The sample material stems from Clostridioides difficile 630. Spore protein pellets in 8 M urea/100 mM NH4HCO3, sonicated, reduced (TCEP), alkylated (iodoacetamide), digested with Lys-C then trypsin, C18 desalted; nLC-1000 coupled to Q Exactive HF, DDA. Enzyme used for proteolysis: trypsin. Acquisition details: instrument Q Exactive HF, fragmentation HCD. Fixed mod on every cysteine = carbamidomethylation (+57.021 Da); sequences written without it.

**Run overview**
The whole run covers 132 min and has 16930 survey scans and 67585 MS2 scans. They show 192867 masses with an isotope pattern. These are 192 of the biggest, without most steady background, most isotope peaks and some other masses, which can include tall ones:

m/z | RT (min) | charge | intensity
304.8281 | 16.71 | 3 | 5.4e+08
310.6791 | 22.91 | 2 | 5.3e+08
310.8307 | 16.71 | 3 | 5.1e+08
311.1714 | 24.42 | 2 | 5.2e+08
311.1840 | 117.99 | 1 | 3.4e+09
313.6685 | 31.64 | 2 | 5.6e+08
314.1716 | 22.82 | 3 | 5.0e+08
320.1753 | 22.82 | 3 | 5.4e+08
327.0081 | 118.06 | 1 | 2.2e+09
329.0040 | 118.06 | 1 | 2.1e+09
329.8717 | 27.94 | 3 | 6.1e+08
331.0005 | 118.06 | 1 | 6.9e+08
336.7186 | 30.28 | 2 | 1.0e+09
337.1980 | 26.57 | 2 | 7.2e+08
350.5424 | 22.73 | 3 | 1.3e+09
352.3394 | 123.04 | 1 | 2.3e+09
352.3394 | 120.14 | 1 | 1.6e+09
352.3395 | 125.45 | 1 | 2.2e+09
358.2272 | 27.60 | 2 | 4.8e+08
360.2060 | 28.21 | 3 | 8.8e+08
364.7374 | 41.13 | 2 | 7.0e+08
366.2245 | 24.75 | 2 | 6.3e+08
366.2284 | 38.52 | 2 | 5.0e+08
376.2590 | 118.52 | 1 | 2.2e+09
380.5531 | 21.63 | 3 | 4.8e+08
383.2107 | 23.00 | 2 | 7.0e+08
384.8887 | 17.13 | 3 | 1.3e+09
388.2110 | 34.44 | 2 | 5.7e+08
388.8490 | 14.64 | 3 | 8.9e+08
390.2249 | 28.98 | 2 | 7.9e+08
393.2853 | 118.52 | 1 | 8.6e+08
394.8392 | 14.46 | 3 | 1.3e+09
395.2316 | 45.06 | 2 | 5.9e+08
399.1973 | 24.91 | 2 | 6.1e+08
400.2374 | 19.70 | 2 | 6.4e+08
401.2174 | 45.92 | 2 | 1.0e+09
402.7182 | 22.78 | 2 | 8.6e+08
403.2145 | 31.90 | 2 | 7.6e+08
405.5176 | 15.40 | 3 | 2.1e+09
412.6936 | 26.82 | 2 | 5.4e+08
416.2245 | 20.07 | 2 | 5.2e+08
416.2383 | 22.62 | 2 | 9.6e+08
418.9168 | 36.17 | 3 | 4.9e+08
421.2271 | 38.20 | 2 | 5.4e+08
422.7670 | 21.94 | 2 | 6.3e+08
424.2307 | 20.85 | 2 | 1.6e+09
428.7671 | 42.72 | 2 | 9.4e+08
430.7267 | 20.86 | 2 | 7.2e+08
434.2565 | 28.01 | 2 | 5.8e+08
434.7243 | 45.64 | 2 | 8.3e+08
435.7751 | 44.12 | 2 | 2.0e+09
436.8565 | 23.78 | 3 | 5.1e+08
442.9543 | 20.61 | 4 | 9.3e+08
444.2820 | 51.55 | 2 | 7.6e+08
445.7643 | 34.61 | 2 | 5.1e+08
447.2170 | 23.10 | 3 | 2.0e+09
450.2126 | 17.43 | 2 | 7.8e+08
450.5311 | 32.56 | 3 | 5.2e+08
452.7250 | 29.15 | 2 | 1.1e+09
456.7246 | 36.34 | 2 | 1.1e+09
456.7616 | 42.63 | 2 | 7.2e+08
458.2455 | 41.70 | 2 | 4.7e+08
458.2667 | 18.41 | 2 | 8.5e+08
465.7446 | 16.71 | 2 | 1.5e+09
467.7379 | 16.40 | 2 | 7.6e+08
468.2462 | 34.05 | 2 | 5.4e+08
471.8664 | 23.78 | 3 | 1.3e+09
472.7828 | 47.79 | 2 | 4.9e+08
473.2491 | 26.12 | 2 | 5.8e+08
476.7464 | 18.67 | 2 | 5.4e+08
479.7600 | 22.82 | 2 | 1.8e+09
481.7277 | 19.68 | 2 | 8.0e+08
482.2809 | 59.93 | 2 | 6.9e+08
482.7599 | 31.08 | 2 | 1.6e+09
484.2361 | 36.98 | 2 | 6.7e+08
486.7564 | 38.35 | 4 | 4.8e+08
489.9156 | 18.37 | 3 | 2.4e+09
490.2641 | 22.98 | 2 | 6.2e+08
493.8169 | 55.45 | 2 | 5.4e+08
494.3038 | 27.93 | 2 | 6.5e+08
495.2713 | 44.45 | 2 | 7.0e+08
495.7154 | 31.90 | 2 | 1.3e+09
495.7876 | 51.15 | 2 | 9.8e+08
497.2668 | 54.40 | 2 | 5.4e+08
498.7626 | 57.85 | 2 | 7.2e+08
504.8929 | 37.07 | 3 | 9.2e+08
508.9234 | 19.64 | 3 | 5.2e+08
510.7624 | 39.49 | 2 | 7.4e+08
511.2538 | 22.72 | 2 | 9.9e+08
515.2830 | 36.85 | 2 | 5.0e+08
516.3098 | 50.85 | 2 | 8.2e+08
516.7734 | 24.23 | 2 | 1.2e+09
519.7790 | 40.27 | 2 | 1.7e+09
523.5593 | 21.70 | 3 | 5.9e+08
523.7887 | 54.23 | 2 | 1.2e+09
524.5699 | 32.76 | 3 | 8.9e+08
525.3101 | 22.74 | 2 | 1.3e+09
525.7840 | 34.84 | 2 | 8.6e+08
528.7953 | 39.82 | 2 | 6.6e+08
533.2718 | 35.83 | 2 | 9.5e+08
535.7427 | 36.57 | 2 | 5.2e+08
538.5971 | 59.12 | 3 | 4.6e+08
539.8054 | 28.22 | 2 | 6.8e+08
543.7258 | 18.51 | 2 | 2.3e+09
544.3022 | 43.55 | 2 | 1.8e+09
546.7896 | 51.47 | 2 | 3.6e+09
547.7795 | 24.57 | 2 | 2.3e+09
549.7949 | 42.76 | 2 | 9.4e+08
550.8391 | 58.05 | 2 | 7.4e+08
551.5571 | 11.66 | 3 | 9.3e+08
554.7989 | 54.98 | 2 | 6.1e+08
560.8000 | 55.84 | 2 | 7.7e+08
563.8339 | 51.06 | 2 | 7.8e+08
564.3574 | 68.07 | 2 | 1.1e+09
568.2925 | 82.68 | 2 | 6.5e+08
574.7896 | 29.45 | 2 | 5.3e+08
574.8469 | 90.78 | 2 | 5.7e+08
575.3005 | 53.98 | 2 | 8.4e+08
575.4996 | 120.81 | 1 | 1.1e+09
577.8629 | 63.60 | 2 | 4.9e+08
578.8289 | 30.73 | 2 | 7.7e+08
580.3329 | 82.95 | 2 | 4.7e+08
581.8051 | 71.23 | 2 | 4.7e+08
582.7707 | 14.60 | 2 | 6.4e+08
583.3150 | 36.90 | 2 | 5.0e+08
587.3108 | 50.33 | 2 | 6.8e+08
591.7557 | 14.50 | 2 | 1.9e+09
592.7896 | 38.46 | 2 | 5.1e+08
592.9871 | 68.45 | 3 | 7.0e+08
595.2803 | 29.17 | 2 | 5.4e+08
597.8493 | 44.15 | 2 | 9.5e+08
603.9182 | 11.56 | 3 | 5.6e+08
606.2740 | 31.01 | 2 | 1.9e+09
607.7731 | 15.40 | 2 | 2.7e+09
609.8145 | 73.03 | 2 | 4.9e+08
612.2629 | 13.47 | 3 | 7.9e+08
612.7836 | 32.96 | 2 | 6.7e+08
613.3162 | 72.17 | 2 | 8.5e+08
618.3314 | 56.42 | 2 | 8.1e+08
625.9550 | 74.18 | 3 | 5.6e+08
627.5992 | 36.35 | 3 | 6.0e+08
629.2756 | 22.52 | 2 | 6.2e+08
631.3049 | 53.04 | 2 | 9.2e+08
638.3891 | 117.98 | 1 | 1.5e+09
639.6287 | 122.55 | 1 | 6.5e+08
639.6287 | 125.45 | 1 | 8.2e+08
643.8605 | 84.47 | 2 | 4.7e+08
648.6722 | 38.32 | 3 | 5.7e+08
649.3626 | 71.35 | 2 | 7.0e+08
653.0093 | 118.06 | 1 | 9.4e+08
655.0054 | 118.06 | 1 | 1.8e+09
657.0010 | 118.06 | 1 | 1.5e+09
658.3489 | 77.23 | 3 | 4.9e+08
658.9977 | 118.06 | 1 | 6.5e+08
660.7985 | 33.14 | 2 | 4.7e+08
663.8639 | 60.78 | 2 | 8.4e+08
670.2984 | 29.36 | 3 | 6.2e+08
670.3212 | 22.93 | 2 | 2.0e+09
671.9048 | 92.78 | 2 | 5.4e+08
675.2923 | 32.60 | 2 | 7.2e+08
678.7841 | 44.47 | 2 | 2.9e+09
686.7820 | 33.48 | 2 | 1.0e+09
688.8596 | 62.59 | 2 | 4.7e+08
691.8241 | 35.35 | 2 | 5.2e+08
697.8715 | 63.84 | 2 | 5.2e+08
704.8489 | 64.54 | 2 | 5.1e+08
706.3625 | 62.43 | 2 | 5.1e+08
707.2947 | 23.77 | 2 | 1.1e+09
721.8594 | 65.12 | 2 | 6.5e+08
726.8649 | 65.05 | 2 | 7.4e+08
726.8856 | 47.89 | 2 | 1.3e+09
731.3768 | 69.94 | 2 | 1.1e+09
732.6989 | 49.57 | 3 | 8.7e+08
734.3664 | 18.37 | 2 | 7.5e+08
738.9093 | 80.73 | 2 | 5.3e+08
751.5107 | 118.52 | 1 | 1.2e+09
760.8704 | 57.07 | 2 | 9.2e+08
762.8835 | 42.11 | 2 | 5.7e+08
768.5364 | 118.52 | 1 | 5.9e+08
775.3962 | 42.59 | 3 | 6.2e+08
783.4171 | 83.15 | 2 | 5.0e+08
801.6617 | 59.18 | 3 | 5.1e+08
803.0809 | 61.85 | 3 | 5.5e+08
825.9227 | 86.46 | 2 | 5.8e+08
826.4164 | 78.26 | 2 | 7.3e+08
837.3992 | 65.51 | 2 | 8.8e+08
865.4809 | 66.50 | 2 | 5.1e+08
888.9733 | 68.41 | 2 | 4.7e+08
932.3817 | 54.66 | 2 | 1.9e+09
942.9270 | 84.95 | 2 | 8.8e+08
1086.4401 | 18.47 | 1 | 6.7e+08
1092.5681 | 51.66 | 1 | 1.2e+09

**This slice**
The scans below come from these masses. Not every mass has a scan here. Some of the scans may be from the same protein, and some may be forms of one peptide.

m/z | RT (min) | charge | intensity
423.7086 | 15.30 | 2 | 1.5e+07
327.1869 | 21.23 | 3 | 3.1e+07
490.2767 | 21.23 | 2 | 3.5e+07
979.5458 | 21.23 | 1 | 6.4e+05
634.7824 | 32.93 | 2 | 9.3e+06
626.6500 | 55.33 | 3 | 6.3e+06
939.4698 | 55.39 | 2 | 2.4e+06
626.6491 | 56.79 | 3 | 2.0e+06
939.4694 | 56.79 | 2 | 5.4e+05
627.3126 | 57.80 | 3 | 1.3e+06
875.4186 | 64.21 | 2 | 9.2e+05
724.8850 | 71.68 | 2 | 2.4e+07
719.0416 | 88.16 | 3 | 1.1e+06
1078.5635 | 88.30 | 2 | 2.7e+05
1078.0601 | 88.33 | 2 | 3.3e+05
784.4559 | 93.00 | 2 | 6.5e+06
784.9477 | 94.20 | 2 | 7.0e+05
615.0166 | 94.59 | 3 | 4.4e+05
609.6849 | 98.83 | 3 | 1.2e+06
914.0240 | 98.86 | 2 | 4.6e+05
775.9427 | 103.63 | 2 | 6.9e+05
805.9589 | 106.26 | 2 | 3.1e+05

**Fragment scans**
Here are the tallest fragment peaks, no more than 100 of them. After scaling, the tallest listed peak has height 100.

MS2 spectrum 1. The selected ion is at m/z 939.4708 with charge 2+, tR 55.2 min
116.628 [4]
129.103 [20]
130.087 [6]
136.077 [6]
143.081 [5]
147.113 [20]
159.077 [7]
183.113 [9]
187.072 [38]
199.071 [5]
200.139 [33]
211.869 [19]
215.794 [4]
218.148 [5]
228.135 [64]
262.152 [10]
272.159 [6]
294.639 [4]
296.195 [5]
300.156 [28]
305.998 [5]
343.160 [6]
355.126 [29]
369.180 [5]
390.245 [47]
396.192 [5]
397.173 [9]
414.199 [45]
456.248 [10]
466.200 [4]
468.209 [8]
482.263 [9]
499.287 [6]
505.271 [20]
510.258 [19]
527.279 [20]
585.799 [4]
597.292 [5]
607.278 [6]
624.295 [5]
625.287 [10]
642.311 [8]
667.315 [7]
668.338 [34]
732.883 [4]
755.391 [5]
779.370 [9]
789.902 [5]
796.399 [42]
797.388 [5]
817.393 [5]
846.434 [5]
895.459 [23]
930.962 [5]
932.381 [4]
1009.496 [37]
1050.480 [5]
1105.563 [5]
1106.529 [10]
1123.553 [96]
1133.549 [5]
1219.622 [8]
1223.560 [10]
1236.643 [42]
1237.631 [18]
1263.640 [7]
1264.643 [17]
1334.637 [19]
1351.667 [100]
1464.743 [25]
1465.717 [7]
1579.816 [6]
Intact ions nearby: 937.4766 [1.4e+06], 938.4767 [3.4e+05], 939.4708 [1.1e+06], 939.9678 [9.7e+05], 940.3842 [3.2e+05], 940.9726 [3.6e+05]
Possible sequences:
- GELNIDINNVQYDSRK (99%)
Protein: UDP-N-acetylmuramoyl-L-alanyl-D-glutamate--2,6-diaminopimelate ligase (murE, Q182Z8)
Identified fragments: 129.103: y1-H2O; 130.087: y1-NH3; 136.077: imm Y; 147.113: y1; 159.077: a2; 187.072: b2; 200.139: internal LN-CO; 228.135: internal LN; 272.159: a3; 300.156: b3; 343.160: internal NID; 390.245: y3; 396.192: b4-H2O; 397.173: b4-NH3; 414.199: b4; 456.248: internal LNID; 499.287: a5; 505.271: y4; 510.258: b5-NH3; 527.279: b5; 624.295: b6-H2O; 625.287: b6-NH3; 642.311: b6; 668.338: y5; 732.883: y12²⁺; 755.391: b7; 779.370: y6-NH3; 789.902: y13²⁺; 796.399: y6; 846.434: y14²⁺; 895.459: y7; 930.962: prec-NH3²⁺; 1009.496: y8; 1106.529: y9-NH3; 1123.553: y9; 1219.622: y10-NH3; 1236.643: y10; 1334.637: y11-NH3; 1351.667: y11; 1464.743: y12

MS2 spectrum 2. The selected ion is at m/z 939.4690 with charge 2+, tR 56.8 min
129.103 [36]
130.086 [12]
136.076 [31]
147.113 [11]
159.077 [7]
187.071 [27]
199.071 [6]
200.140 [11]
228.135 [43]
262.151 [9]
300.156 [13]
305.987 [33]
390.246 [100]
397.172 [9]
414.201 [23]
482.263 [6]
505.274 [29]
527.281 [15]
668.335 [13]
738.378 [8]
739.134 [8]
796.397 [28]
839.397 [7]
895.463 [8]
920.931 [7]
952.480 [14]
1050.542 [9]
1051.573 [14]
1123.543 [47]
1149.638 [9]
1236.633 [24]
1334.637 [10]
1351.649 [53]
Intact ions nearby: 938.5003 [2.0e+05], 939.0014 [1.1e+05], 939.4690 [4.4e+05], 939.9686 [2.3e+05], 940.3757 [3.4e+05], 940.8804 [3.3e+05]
Same precursor as scan 1, but 2 min later. Shared peaks include that scan's y3, y4, y5, y6, y7, y9, y10 and y11.
Possible sequences:
- GELNIDINNVQYDSRK (99%)
Protein: UDP-N-acetylmuramoyl-L-alanyl-D-glutamate--2,6-diaminopimelate ligase (murE, Q182Z8)
Identified fragments: 129.103: y1-H2O; 130.086: y1-NH3; 136.076: imm Y; 147.113: y1; 159.077: a2; 187.071: b2; 200.140: internal LN-CO; 228.135: internal LN; 300.156: b3; 390.246: y3; 397.172: b4-NH3; 414.201: b4; 505.274: y4; 527.281: b5; 668.335: y5; 738.378: b7-NH3; 796.397: y6; 895.463: y7; 1123.543: y9; 1236.633: y10; 1334.637: y11-NH3; 1351.649: y11

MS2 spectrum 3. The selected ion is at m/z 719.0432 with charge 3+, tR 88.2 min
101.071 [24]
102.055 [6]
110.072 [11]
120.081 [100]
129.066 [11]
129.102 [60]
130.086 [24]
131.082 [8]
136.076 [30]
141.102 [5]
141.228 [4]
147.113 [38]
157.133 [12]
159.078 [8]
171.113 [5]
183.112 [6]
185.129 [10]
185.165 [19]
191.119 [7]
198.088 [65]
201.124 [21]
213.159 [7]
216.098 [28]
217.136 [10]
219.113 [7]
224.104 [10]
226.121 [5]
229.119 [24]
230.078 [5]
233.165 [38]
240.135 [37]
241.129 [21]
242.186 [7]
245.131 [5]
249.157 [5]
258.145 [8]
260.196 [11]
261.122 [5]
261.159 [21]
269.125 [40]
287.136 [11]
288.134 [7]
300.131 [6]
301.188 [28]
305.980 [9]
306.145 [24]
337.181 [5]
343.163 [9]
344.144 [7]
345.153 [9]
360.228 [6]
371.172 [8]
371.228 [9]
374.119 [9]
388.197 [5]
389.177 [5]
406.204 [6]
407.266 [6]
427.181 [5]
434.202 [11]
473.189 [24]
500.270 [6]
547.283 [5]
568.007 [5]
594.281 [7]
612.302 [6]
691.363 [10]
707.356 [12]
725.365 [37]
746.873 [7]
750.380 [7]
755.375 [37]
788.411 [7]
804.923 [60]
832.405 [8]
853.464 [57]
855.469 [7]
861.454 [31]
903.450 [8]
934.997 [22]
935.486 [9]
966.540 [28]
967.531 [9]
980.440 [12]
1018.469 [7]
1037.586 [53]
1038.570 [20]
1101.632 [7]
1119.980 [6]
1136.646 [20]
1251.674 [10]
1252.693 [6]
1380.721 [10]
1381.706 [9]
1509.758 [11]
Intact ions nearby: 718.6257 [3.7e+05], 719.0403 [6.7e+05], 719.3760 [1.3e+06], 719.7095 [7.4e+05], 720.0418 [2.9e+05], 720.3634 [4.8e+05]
Possible sequences:
- GASAFIVEEDVAIKGCTFIK (50%)
- GASAFLVEEDVAIKGCTFIK (50%)
Protein: UDP-N-acetylmuramoyl-L-alanyl-D-glutamate--2,6-diaminopimelate ligase (murE, Q182Z8)
Identified fragments under the best match: 101.071: a2; 102.055: imm E; 120.081: imm F; 129.066: b2; 129.102: y1-H2O; 130.086: y1-NH3; 131.082: internal AS-CO; 147.113: y1; 157.133: internal AI-CO; 159.078: internal AS; 171.113: internal VA; 185.129: internal AI; 185.165: internal IV-CO; 191.119: internal AF-CO; 198.088: b3-H2O; 201.124: internal VE-CO; 213.159: internal IV; 216.098: b3; 219.113: internal AF; 229.119: internal VE; 233.165: internal FI-CO; 242.186: y2-H2O; 260.196: y2; 261.159: internal FI; 269.125: b4-H2O; 287.136: b4; 288.134: internal SAF-H2O; 306.145: internal SAF; 344.144: internal EDV; 360.228: internal FIV; 374.119: internal EED; 407.266: y3; 434.202: b5; 473.189: internal VEED; 547.283: b6; 707.356: y6-H2O; 725.365: y6; 746.873: y13-NH3²⁺; 755.375: y13²⁺; 804.923: y14²⁺; 853.464: y7; 861.454: y15²⁺; 934.997: y16²⁺; 966.540: y8; 1037.586: y9; 1136.646: y10; 1251.674: y11; 1380.721: y12; 1509.758: y13

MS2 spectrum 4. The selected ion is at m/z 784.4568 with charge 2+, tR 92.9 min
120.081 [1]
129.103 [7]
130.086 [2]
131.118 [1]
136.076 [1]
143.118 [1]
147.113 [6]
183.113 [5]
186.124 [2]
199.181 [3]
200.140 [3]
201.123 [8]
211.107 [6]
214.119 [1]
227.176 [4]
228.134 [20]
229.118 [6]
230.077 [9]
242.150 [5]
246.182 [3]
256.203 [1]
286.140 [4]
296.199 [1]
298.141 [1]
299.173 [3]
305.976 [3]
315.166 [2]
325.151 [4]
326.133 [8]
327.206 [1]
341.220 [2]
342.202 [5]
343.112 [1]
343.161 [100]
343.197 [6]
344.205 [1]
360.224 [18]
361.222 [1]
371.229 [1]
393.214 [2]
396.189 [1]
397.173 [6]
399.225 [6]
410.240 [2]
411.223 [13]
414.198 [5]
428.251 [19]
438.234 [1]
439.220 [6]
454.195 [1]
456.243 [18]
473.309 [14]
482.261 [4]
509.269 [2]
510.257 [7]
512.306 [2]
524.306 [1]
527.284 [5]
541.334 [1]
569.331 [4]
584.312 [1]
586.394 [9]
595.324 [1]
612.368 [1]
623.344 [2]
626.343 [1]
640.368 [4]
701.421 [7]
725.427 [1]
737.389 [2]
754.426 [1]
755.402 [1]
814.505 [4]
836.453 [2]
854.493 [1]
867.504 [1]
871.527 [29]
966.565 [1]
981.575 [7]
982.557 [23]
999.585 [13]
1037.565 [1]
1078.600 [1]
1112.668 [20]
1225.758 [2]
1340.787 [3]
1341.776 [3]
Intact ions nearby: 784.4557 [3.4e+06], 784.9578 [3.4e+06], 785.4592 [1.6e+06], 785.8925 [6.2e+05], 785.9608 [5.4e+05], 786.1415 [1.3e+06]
Possible sequences:
- LNDIIQGLDIINVK (99%)
Protein: UDP-N-acetylmuramoyl-L-alanyl-D-glutamate--2,6-diaminopimelate ligase (murE, Q182Z8)
Identified fragments: 129.103: y1-H2O; 130.086: y1-NH3; 147.113: y1; 186.124: internal NV-CO; 199.181: internal II-CO; 200.140: a2; 201.123: internal DI-CO; 211.107: b2-NH3; 214.119: internal NV; 227.176: internal II; 228.134: b2; 229.118: internal DI; 230.077: internal ND; 242.150: internal IQ; 246.182: y2; 286.140: internal GLD; 299.173: internal IQG; 315.166: a3; 325.151: b3-H2O; 326.133: b3-NH3; 327.206: internal INV; 341.220: internal IIN; 342.202: internal DII; 343.161: b3; 343.197: y3-NH3; 360.224: y3; 399.225: internal GLDI; 414.198: internal QGLD; 428.251: a4; 438.234: b4-H2O; 439.220: b4-NH3; 456.243: b4; 473.309: y4; 541.334: a5; 569.331: b5; 586.394: y5; 701.421: y6; 737.389: b7-NH3; 814.505: y7; 854.493: y8-NH3; 871.527: y8; 981.575: y9-H2O; 982.557: y9-NH3; 999.585: y9; 1112.668: y10; 1225.758: y11; 1340.787: y12

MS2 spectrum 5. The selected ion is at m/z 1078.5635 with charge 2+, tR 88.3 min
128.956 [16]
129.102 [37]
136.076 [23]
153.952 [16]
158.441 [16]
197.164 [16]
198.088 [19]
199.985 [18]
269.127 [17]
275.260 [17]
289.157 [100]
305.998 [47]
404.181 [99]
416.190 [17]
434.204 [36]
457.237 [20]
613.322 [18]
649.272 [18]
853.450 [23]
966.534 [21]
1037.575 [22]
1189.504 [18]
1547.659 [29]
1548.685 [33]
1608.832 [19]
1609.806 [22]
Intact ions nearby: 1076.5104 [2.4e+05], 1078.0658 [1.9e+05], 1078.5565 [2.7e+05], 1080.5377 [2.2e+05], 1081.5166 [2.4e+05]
Possible sequences:
- GASAFIVEEDVAIKGCTFIK with an M+1 precursor (45%)
- GASAFLVEEDVAIKGCTFIK with an M+1 precursor (45%)
Protein: UDP-N-acetylmuramoyl-L-alanyl-D-glutamate--2,6-diaminopimelate ligase (murE, Q182Z8)
Identified fragments under the best match: 129.102: y1-H2O; 198.088: b3-H2O; 269.127: b4-H2O; 416.190: b5-H2O; 434.204: b5; 853.450: y7; 966.534: y8; 1037.575: y9; 1608.832: y14

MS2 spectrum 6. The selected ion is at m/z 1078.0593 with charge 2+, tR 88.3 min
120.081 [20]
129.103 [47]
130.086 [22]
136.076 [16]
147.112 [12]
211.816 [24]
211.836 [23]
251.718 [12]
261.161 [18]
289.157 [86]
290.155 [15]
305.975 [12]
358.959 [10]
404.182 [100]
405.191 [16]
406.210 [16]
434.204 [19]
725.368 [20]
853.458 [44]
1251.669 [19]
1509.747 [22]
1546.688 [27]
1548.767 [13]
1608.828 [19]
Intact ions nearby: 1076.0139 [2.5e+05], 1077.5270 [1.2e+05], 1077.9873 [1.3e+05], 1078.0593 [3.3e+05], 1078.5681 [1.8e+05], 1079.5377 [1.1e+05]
Possible sequences:
- GASAFIVEEDVAIKGCTFIK (45%)
- GASAFLVEEDVAIKGCTFIK (45%)
Protein: UDP-N-acetylmuramoyl-L-alanyl-D-glutamate--2,6-diaminopimelate ligase (murE, Q182Z8)
Identified fragments under the best match: 120.081: imm F; 129.103: y1-H2O; 130.086: y1-NH3; 147.112: y1; 406.210: a5; 434.204: b5; 725.368: y6; 853.458: y7; 1251.669: y11; 1509.747: y13; 1608.828: y14

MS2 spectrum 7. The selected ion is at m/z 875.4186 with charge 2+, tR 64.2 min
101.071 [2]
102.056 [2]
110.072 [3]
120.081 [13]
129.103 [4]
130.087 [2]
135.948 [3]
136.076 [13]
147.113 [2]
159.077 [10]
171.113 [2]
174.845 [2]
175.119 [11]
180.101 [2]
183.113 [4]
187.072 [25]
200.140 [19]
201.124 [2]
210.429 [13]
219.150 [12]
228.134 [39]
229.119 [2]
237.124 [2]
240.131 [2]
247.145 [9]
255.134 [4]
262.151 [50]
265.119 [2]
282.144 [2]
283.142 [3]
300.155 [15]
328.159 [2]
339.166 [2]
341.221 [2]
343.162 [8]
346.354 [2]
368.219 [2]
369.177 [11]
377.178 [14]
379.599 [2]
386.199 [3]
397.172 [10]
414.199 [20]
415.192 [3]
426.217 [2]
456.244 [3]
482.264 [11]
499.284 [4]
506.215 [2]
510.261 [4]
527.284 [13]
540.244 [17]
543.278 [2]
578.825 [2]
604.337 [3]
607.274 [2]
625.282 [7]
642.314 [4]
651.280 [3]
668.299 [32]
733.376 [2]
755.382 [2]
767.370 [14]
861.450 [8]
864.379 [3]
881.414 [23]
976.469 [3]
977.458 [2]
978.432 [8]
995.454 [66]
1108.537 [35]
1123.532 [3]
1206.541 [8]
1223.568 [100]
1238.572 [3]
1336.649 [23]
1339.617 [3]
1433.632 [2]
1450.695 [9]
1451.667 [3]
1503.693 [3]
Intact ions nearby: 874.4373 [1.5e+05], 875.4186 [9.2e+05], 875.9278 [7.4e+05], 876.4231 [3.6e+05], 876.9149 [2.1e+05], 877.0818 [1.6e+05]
Against scan 2, the neutral mass is about 128.10 Da lighter. Recurring here: that scan's b2, b3, b4 and b5. Moved by the same mass: that scan's y3 to 262.151 (y2 here), y4 to 377.178 (y3 here), y5 to 540.244 (y4 here), y6 to 668.299 (y5 here), y7 to 767.370 (y6 here).
Possible sequences:
- GELNIDINNVQYDSR (90%)
Protein: UDP-N-acetylmuramoyl-L-alanyl-D-glutamate--2,6-diaminopimelate ligase (murE, Q182Z8)
Identified fragments: 101.071: imm Q; 102.056: imm E; 136.076: imm Y; 159.077: a2; 175.119: y1; 187.072: b2; 200.140: internal LN-CO; 201.124: internal ID-CO; 228.134: internal LN; 229.119: internal ID; 262.151: y2; 282.144: b3-H2O; 300.155: b3; 341.221: internal LNI; 343.162: internal NID; 377.178: y3; 397.172: b4-NH3; 414.199: b4; 456.244: internal LNID; 499.284: a5; 510.261: b5-NH3; 527.284: b5; 540.244: y4; 625.282: b6-NH3; 642.314: b6; 651.280: y5-NH3; 668.299: y5; 767.370: y6; 864.379: y7-NH3; 881.414: y7; 978.432: y8-NH3; 995.454: y8; 1108.537: y9; 1206.541: y10-NH3; 1223.568: y10; 1336.649: y11; 1450.695: y12

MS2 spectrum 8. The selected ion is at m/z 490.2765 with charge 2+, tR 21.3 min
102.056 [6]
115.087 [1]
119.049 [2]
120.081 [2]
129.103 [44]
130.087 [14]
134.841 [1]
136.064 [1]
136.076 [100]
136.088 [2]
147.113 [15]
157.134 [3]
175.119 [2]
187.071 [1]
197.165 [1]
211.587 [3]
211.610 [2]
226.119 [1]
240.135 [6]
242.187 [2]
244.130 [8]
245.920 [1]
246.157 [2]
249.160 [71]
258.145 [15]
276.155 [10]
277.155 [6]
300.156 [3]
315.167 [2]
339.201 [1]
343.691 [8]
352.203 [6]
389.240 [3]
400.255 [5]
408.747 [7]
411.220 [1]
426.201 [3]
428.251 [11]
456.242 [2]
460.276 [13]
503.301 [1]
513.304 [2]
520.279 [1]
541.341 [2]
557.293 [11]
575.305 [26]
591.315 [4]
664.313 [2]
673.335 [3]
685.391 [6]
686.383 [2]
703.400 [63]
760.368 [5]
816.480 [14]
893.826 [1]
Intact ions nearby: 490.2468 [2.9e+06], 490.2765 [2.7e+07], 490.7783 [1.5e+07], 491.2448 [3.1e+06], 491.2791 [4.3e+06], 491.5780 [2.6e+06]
Possible sequences:
- YIKDAIEK (99%)
Protein: UDP-N-acetylmuramoyl-L-alanyl-D-glutamate--2,6-diaminopimelate ligase (murE, Q182Z8)
Identified fragments: 102.056: imm E; 129.103: y1-H2O; 130.087: y1-NH3; 136.076: imm Y; 147.113: y1; 187.071: internal DA; 242.187: internal IK; 244.130: internal KD; 249.160: a2; 258.145: y2-H2O; 276.155: y2; 277.155: b2; 300.156: internal DAI; 315.167: internal KDA; 352.203: y6²⁺; 389.240: y3; 408.747: y7²⁺; 428.251: internal IKDA; 460.276: y4; 520.279: b4; 557.293: y5-H2O; 575.305: y5; 591.315: b5; 685.391: y6-H2O; 686.383: b6-H2O; 703.400: y6; 816.480: y7

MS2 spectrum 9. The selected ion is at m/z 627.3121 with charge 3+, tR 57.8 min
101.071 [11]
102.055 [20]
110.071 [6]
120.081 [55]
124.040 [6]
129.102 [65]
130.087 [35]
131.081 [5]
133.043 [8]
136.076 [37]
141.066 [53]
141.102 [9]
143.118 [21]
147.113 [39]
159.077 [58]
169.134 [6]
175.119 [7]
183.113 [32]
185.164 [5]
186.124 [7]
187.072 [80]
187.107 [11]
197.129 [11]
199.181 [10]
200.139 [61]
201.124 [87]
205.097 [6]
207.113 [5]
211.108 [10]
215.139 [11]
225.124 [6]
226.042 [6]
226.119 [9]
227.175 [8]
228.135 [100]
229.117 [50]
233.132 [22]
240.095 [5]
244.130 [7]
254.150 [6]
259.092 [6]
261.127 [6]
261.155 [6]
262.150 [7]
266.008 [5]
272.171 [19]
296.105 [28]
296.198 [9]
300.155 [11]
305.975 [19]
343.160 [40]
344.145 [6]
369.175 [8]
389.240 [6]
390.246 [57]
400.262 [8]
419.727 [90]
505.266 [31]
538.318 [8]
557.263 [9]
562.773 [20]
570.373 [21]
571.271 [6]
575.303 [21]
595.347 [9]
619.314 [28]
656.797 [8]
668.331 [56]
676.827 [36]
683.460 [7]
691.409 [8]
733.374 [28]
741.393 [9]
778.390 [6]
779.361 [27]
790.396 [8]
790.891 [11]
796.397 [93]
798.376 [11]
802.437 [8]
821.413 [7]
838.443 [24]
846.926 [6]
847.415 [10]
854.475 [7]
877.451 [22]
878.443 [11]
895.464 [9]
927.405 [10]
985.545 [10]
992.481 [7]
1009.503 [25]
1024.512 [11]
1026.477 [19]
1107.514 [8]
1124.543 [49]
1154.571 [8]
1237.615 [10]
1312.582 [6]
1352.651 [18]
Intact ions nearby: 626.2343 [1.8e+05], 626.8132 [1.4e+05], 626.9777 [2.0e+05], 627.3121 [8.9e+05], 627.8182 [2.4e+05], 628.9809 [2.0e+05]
Possible sequences:
- GELNIDIN[+0.9840]NVQYDSRK with an M+1 precursor (90%)
Protein: UDP-N-acetylmuramoyl-L-alanyl-D-glutamate--2,6-diaminopimelate ligase (murE, Q182Z8)
Identified fragments: 101.071: imm Q; 102.055: imm E; 129.102: y1-H2O; 130.087: y1-NH3; 136.076: imm Y; 147.113: y1; 159.077: a2; 187.072: b2; 244.130: y4-H2O²⁺; 300.155: b3; 343.160: internal NID; 344.145: internal DIN[+0.9840]; 390.246: y3; 505.266: y4; 562.773: y9²⁺; 619.314: y10²⁺; 668.331: y5; 676.827: y11²⁺; 733.374: y12²⁺; 778.390: y6-H2O; 779.361: y6-NH3; 790.396: y13²⁺; 790.891: y13²⁺ M+1; 796.397: y6; 846.926: y14²⁺; 877.451: y7-H2O; 878.443: y7-NH3; 895.464: y7; 992.481: y8-NH3; 1009.503: y8; 1107.514: y9-NH3; 1124.543: y9; 1237.615: y10; 1352.651: y11

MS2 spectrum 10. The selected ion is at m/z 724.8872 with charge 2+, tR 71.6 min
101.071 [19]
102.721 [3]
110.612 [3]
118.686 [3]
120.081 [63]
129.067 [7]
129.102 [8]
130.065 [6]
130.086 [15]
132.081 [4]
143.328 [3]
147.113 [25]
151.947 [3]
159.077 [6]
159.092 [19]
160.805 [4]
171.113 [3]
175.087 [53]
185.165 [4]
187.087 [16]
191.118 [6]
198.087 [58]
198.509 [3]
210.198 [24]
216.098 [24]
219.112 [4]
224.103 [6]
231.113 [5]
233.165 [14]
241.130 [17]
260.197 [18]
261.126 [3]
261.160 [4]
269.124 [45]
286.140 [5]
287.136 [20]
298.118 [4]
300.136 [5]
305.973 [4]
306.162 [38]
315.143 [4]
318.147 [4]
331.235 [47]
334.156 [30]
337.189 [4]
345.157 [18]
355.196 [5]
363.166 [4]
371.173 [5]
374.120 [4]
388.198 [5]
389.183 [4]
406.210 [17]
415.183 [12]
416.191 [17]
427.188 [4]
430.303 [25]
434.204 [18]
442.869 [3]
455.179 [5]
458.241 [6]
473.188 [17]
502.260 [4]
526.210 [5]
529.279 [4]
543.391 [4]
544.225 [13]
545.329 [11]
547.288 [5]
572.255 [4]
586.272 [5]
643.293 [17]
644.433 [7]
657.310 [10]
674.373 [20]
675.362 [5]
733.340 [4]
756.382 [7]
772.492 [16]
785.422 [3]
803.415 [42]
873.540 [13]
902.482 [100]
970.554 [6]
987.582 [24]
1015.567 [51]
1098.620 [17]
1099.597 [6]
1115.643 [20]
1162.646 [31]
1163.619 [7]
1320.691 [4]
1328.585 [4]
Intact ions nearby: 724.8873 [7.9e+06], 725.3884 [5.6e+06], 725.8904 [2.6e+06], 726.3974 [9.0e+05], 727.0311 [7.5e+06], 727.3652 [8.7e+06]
Possible sequences:
- GASAFIVEEDVAIK (50%)
- GASAFLVEEDVAIK (50%)
Protein: UDP-N-acetylmuramoyl-L-alanyl-D-glutamate--2,6-diaminopimelate ligase (murE, Q182Z8)
Identified fragments under the best match: 101.071: a2; 120.081: imm F; 129.067: b2; 129.102: y1-H2O; 130.086: y1-NH3; 147.113: y1; 159.077: internal AS; 171.113: internal VA; 191.118: internal AF-CO; 198.087: b3-H2O; 216.098: b3; 219.112: internal AF; 233.165: internal FI-CO; 260.197: y2; 261.160: internal FI; 269.124: b4-H2O; 286.140: internal DVA; 287.136: b4; 331.235: y3; 374.120: internal EED; 406.210: a5; 415.183: internal EDVA; 416.191: b5-H2O; 430.303: y4; 434.204: b5; 473.188: internal VEED; 529.279: b6-H2O; 545.329: y5; 547.288: b6; 674.373: y6; 803.415: y7; 902.482: y8; 1015.567: y9; 1162.646: y10

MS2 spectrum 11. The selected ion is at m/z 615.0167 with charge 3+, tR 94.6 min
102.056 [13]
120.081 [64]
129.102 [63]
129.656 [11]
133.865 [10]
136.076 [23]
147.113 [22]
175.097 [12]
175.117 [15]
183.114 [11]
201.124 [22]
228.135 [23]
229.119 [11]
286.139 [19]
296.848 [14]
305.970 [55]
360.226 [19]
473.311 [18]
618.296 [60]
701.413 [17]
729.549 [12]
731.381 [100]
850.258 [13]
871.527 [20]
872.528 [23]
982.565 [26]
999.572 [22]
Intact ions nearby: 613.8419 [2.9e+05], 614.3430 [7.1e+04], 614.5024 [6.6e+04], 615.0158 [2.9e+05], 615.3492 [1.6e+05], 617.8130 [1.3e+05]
Against scan 4, the neutral mass is about 275.13 Da heavier. Recurring here: that scan's y1, y3, y4, y6, y8 and y9. Shifted by that mass: scan 4's b3 to 618.296 (b5 here), b4 to 731.381 (b6 here).
Possible sequences:
- M[+15.9949]KLNDIIQGLDIINVK (99%)
Protein: UDP-N-acetylmuramoyl-L-alanyl-D-glutamate--2,6-diaminopimelate ligase (murE, Q182Z8)
Identified fragments: 129.102: y1-H2O; 147.113: y1; 201.124: internal DI-CO; 228.135: internal LN; 229.119: internal DI; 286.139: internal GLD; 360.226: y3; 473.311: y4; 618.296: b5; 701.413: y6; 731.381: b6; 871.527: y8; 872.528: y8 M+1; 982.565: y9-NH3; 999.572: y9

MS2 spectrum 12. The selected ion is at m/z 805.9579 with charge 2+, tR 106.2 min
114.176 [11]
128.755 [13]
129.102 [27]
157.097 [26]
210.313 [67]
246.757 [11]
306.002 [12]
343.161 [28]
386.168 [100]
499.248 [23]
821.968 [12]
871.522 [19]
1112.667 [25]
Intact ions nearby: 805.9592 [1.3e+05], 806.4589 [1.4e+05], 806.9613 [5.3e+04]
Possible sequences:
- [+43.0058]-LNDIIQGLDIINVK (40%)
Protein: UDP-N-acetylmuramoyl-L-alanyl-D-glutamate--2,6-diaminopimelate ligase (murE, Q182Z8), if the peptide is right
Identified fragments: 129.102: a1; 157.097: b1; 343.161: internal NDI; 386.168: b3; 499.248: b4; 871.522: y8; 1112.667: y10

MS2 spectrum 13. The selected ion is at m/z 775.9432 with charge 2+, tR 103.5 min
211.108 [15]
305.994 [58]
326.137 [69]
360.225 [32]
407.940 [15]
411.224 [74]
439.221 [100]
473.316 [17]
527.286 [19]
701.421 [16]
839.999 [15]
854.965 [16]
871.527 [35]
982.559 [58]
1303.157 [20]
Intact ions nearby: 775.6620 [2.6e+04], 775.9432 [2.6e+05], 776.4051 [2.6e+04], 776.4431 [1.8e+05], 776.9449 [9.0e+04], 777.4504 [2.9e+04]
Against scan 4, the neutral mass is about 17.03 Da lighter. Shared peaks include scan 4's y3, y4, y6 and y8. Shifted by that mass: that scan's b2 to 211.108, b3 to 326.137, b4 to 439.221.
Possible sequences:
- LN[-17.0265]DIIQGLDIINVK (70%)
Protein: UDP-N-acetylmuramoyl-L-alanyl-D-glutamate--2,6-diaminopimelate ligase (murE, Q182Z8), if the peptide is right
Identified fragments: 211.108: b2; 326.137: b3; 360.225: y3; 411.224: a4; 439.221: b4; 473.316: y4; 701.421: y6; 871.527: y8; 982.559: y9-NH3

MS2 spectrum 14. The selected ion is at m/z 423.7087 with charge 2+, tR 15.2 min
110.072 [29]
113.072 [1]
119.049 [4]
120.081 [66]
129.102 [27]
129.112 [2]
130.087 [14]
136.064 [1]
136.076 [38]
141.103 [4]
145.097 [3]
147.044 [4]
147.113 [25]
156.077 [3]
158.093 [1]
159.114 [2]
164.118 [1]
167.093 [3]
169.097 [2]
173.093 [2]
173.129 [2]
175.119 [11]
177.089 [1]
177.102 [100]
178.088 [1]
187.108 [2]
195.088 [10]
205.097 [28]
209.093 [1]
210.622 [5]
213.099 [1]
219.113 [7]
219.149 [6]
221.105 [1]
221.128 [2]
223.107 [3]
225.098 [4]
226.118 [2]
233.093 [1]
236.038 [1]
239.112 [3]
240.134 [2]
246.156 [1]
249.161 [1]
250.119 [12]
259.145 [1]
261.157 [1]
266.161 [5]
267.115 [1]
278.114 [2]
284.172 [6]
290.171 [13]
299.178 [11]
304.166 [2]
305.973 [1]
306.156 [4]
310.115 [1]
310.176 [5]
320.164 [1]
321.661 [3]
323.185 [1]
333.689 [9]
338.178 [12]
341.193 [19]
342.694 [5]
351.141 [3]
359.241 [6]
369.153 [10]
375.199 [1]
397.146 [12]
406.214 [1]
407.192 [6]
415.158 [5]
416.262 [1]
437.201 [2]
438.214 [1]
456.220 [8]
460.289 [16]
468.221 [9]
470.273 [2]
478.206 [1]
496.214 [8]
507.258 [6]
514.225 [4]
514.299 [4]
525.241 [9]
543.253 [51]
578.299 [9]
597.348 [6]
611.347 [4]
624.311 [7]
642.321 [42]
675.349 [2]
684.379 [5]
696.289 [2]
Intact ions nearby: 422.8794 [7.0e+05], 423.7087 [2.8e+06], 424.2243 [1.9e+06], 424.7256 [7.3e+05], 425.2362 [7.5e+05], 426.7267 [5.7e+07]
Possible sequences:
- GFVSDGHK (99%)
Protein: UDP-N-acetylmuramoyl-L-alanyl-D-glutamate--2,6-diaminopimelate ligase (murE, Q182Z8)
Identified fragments: 110.072: imm H; 120.081: imm F; 129.102: y1-H2O; 130.087: y1-NH3; 147.113: y1; 159.114: internal VS-CO; 167.093: internal GH-CO; 169.097: internal VS-H2O; 177.102: a2; 187.108: internal VS; 195.088: internal GH; 205.097: b2; 266.161: y2-H2O; 284.172: y2; 304.166: b3; 310.115: internal DGH; 321.661: y6²⁺; 323.185: y3-H2O; 341.193: y3; 397.146: internal SDGH; 438.214: y4-H2O; 456.220: y4; 525.241: y5-H2O; 543.253: y5; 624.311: y6-H2O; 642.321: y6

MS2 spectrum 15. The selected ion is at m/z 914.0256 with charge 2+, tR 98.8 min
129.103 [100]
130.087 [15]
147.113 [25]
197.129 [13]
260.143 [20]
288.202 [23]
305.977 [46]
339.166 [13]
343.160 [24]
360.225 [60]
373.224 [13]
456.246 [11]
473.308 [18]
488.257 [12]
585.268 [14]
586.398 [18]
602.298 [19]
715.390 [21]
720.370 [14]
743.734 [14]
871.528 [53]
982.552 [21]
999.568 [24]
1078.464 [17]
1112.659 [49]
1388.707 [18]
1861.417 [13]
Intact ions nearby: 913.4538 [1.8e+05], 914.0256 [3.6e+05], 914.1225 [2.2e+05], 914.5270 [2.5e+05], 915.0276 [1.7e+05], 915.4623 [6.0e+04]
Compared with scan 11, this peptide measures about 15.99 Da lighter. Recurring here: scan 11's y1, y3, y4 and y8. Moved by the same mass: that scan's b5 to 602.298, b6 to 715.390.
Possible sequences:
- MKLNDIIQGLDIINVK (99%)
Protein: UDP-N-acetylmuramoyl-L-alanyl-D-glutamate--2,6-diaminopimelate ligase (murE, Q182Z8)
Identified fragments: 129.103: y1-H2O; 130.087: y1-NH3; 147.113: y1; 260.143: b2; 343.160: internal LND; 360.225: y3; 373.224: b3; 456.246: internal LNDI; 473.308: y4; 585.268: b5-NH3; 586.398: y5; 602.298: b5; 715.390: b6; 871.528: y8; 982.552: y9-NH3; 1112.659: y10

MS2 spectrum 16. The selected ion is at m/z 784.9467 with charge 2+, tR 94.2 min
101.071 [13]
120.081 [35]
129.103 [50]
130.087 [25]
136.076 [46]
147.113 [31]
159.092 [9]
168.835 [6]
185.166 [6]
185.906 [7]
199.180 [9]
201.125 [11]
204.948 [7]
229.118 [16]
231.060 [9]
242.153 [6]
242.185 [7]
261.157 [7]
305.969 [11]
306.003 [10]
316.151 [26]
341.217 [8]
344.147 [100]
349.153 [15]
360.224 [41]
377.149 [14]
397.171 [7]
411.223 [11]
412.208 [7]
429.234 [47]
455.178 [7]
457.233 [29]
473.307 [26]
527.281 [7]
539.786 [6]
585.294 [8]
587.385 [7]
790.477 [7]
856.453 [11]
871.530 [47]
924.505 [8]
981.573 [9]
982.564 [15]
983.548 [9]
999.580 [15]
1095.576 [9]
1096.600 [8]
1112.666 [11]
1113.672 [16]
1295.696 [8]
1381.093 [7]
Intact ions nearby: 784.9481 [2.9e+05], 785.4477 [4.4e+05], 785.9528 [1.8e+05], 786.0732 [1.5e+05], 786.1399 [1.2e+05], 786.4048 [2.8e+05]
Relative to scan 4, the neutral mass is about 0.98 Da heavier. The peaks in common include scan 4's y1, y3, y4, y8, y9 and y10. Shifted by that mass: scan 4's b2 to 229.118, b3 to 344.147, b4 to 457.233.
Possible sequences:
- LN[+0.9840]DIIQGLDIINVK (98%)
Protein: UDP-N-acetylmuramoyl-L-alanyl-D-glutamate--2,6-diaminopimelate ligase (murE, Q182Z8)
Identified fragments: 101.071: imm Q; 129.103: y1-H2O; 130.087: y1-NH3; 147.113: y1; 201.125: a2; 229.118: b2; 231.060: internal N[+0.9840]D; 316.151: a3; 341.217: internal IIN; 344.147: b3; 360.224: y3; 429.234: a4; 457.233: b4; 473.307: y4; 871.530: y8; 981.573: y9-H2O; 982.564: y9-NH3; 999.580: y9; 1096.600: b10; 1112.666: y10

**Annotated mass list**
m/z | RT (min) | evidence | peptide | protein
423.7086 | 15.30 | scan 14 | GFVSDGHK | murE
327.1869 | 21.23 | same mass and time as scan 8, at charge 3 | YIKDAIEK | murE
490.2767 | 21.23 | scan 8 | YIKDAIEK | murE
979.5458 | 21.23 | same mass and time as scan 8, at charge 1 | YIKDAIEK | murE
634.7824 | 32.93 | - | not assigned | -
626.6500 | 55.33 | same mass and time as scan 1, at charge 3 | GELNIDINNVQYDSRK | murE
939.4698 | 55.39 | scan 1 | GELNIDINNVQYDSRK | murE
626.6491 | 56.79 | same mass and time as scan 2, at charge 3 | GELNIDINNVQYDSRK | murE
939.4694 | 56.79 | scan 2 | GELNIDINNVQYDSRK | murE
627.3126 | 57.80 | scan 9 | GELNIDIN[+0.9840]NVQYDSRK with an M+1 precursor | murE
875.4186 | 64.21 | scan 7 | GELNIDINNVQYDSR | murE
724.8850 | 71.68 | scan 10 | GASAFIVEEDVAIK (I or L uncertain) | murE
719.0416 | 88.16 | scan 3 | GASAFIVEEDVAIKGCTFIK (I or L uncertain) | murE
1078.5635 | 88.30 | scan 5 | GASAFIVEEDVAIKGCTFIK with an M+1 precursor (I or L uncertain) | murE
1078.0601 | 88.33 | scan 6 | GASAFIVEEDVAIKGCTFIK (I or L uncertain) | murE
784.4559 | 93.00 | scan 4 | LNDIIQGLDIINVK | murE
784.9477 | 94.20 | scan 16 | LN[+0.9840]DIIQGLDIINVK | murE
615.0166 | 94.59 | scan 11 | M[+15.9949]KLNDIIQGLDIINVK | murE
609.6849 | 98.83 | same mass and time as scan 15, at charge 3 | MKLNDIIQGLDIINVK | murE
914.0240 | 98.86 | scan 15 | MKLNDIIQGLDIINVK | murE
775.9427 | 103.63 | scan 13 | LN[-17.0265]DIIQGLDIINVK (uncertain) | murE, if the peptide is right
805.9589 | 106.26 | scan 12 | [+43.0058]-LNDIIQGLDIINVK (only a guess) | murE, if the peptide is right

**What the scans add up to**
- Scans 1, 2, 3, 4, 5, 6, 7, 8, 9, 10, 11, 14, 15 and 16: 8 peptides of UDP-N-acetylmuramoyl-L-alanyl-D-glutamate--2,6-diaminopimelate ligase (murE, Q182Z8). These scans cover residues 1-32 and 44-79 of its 484 residues. Scans 12 and 13 may belong here too.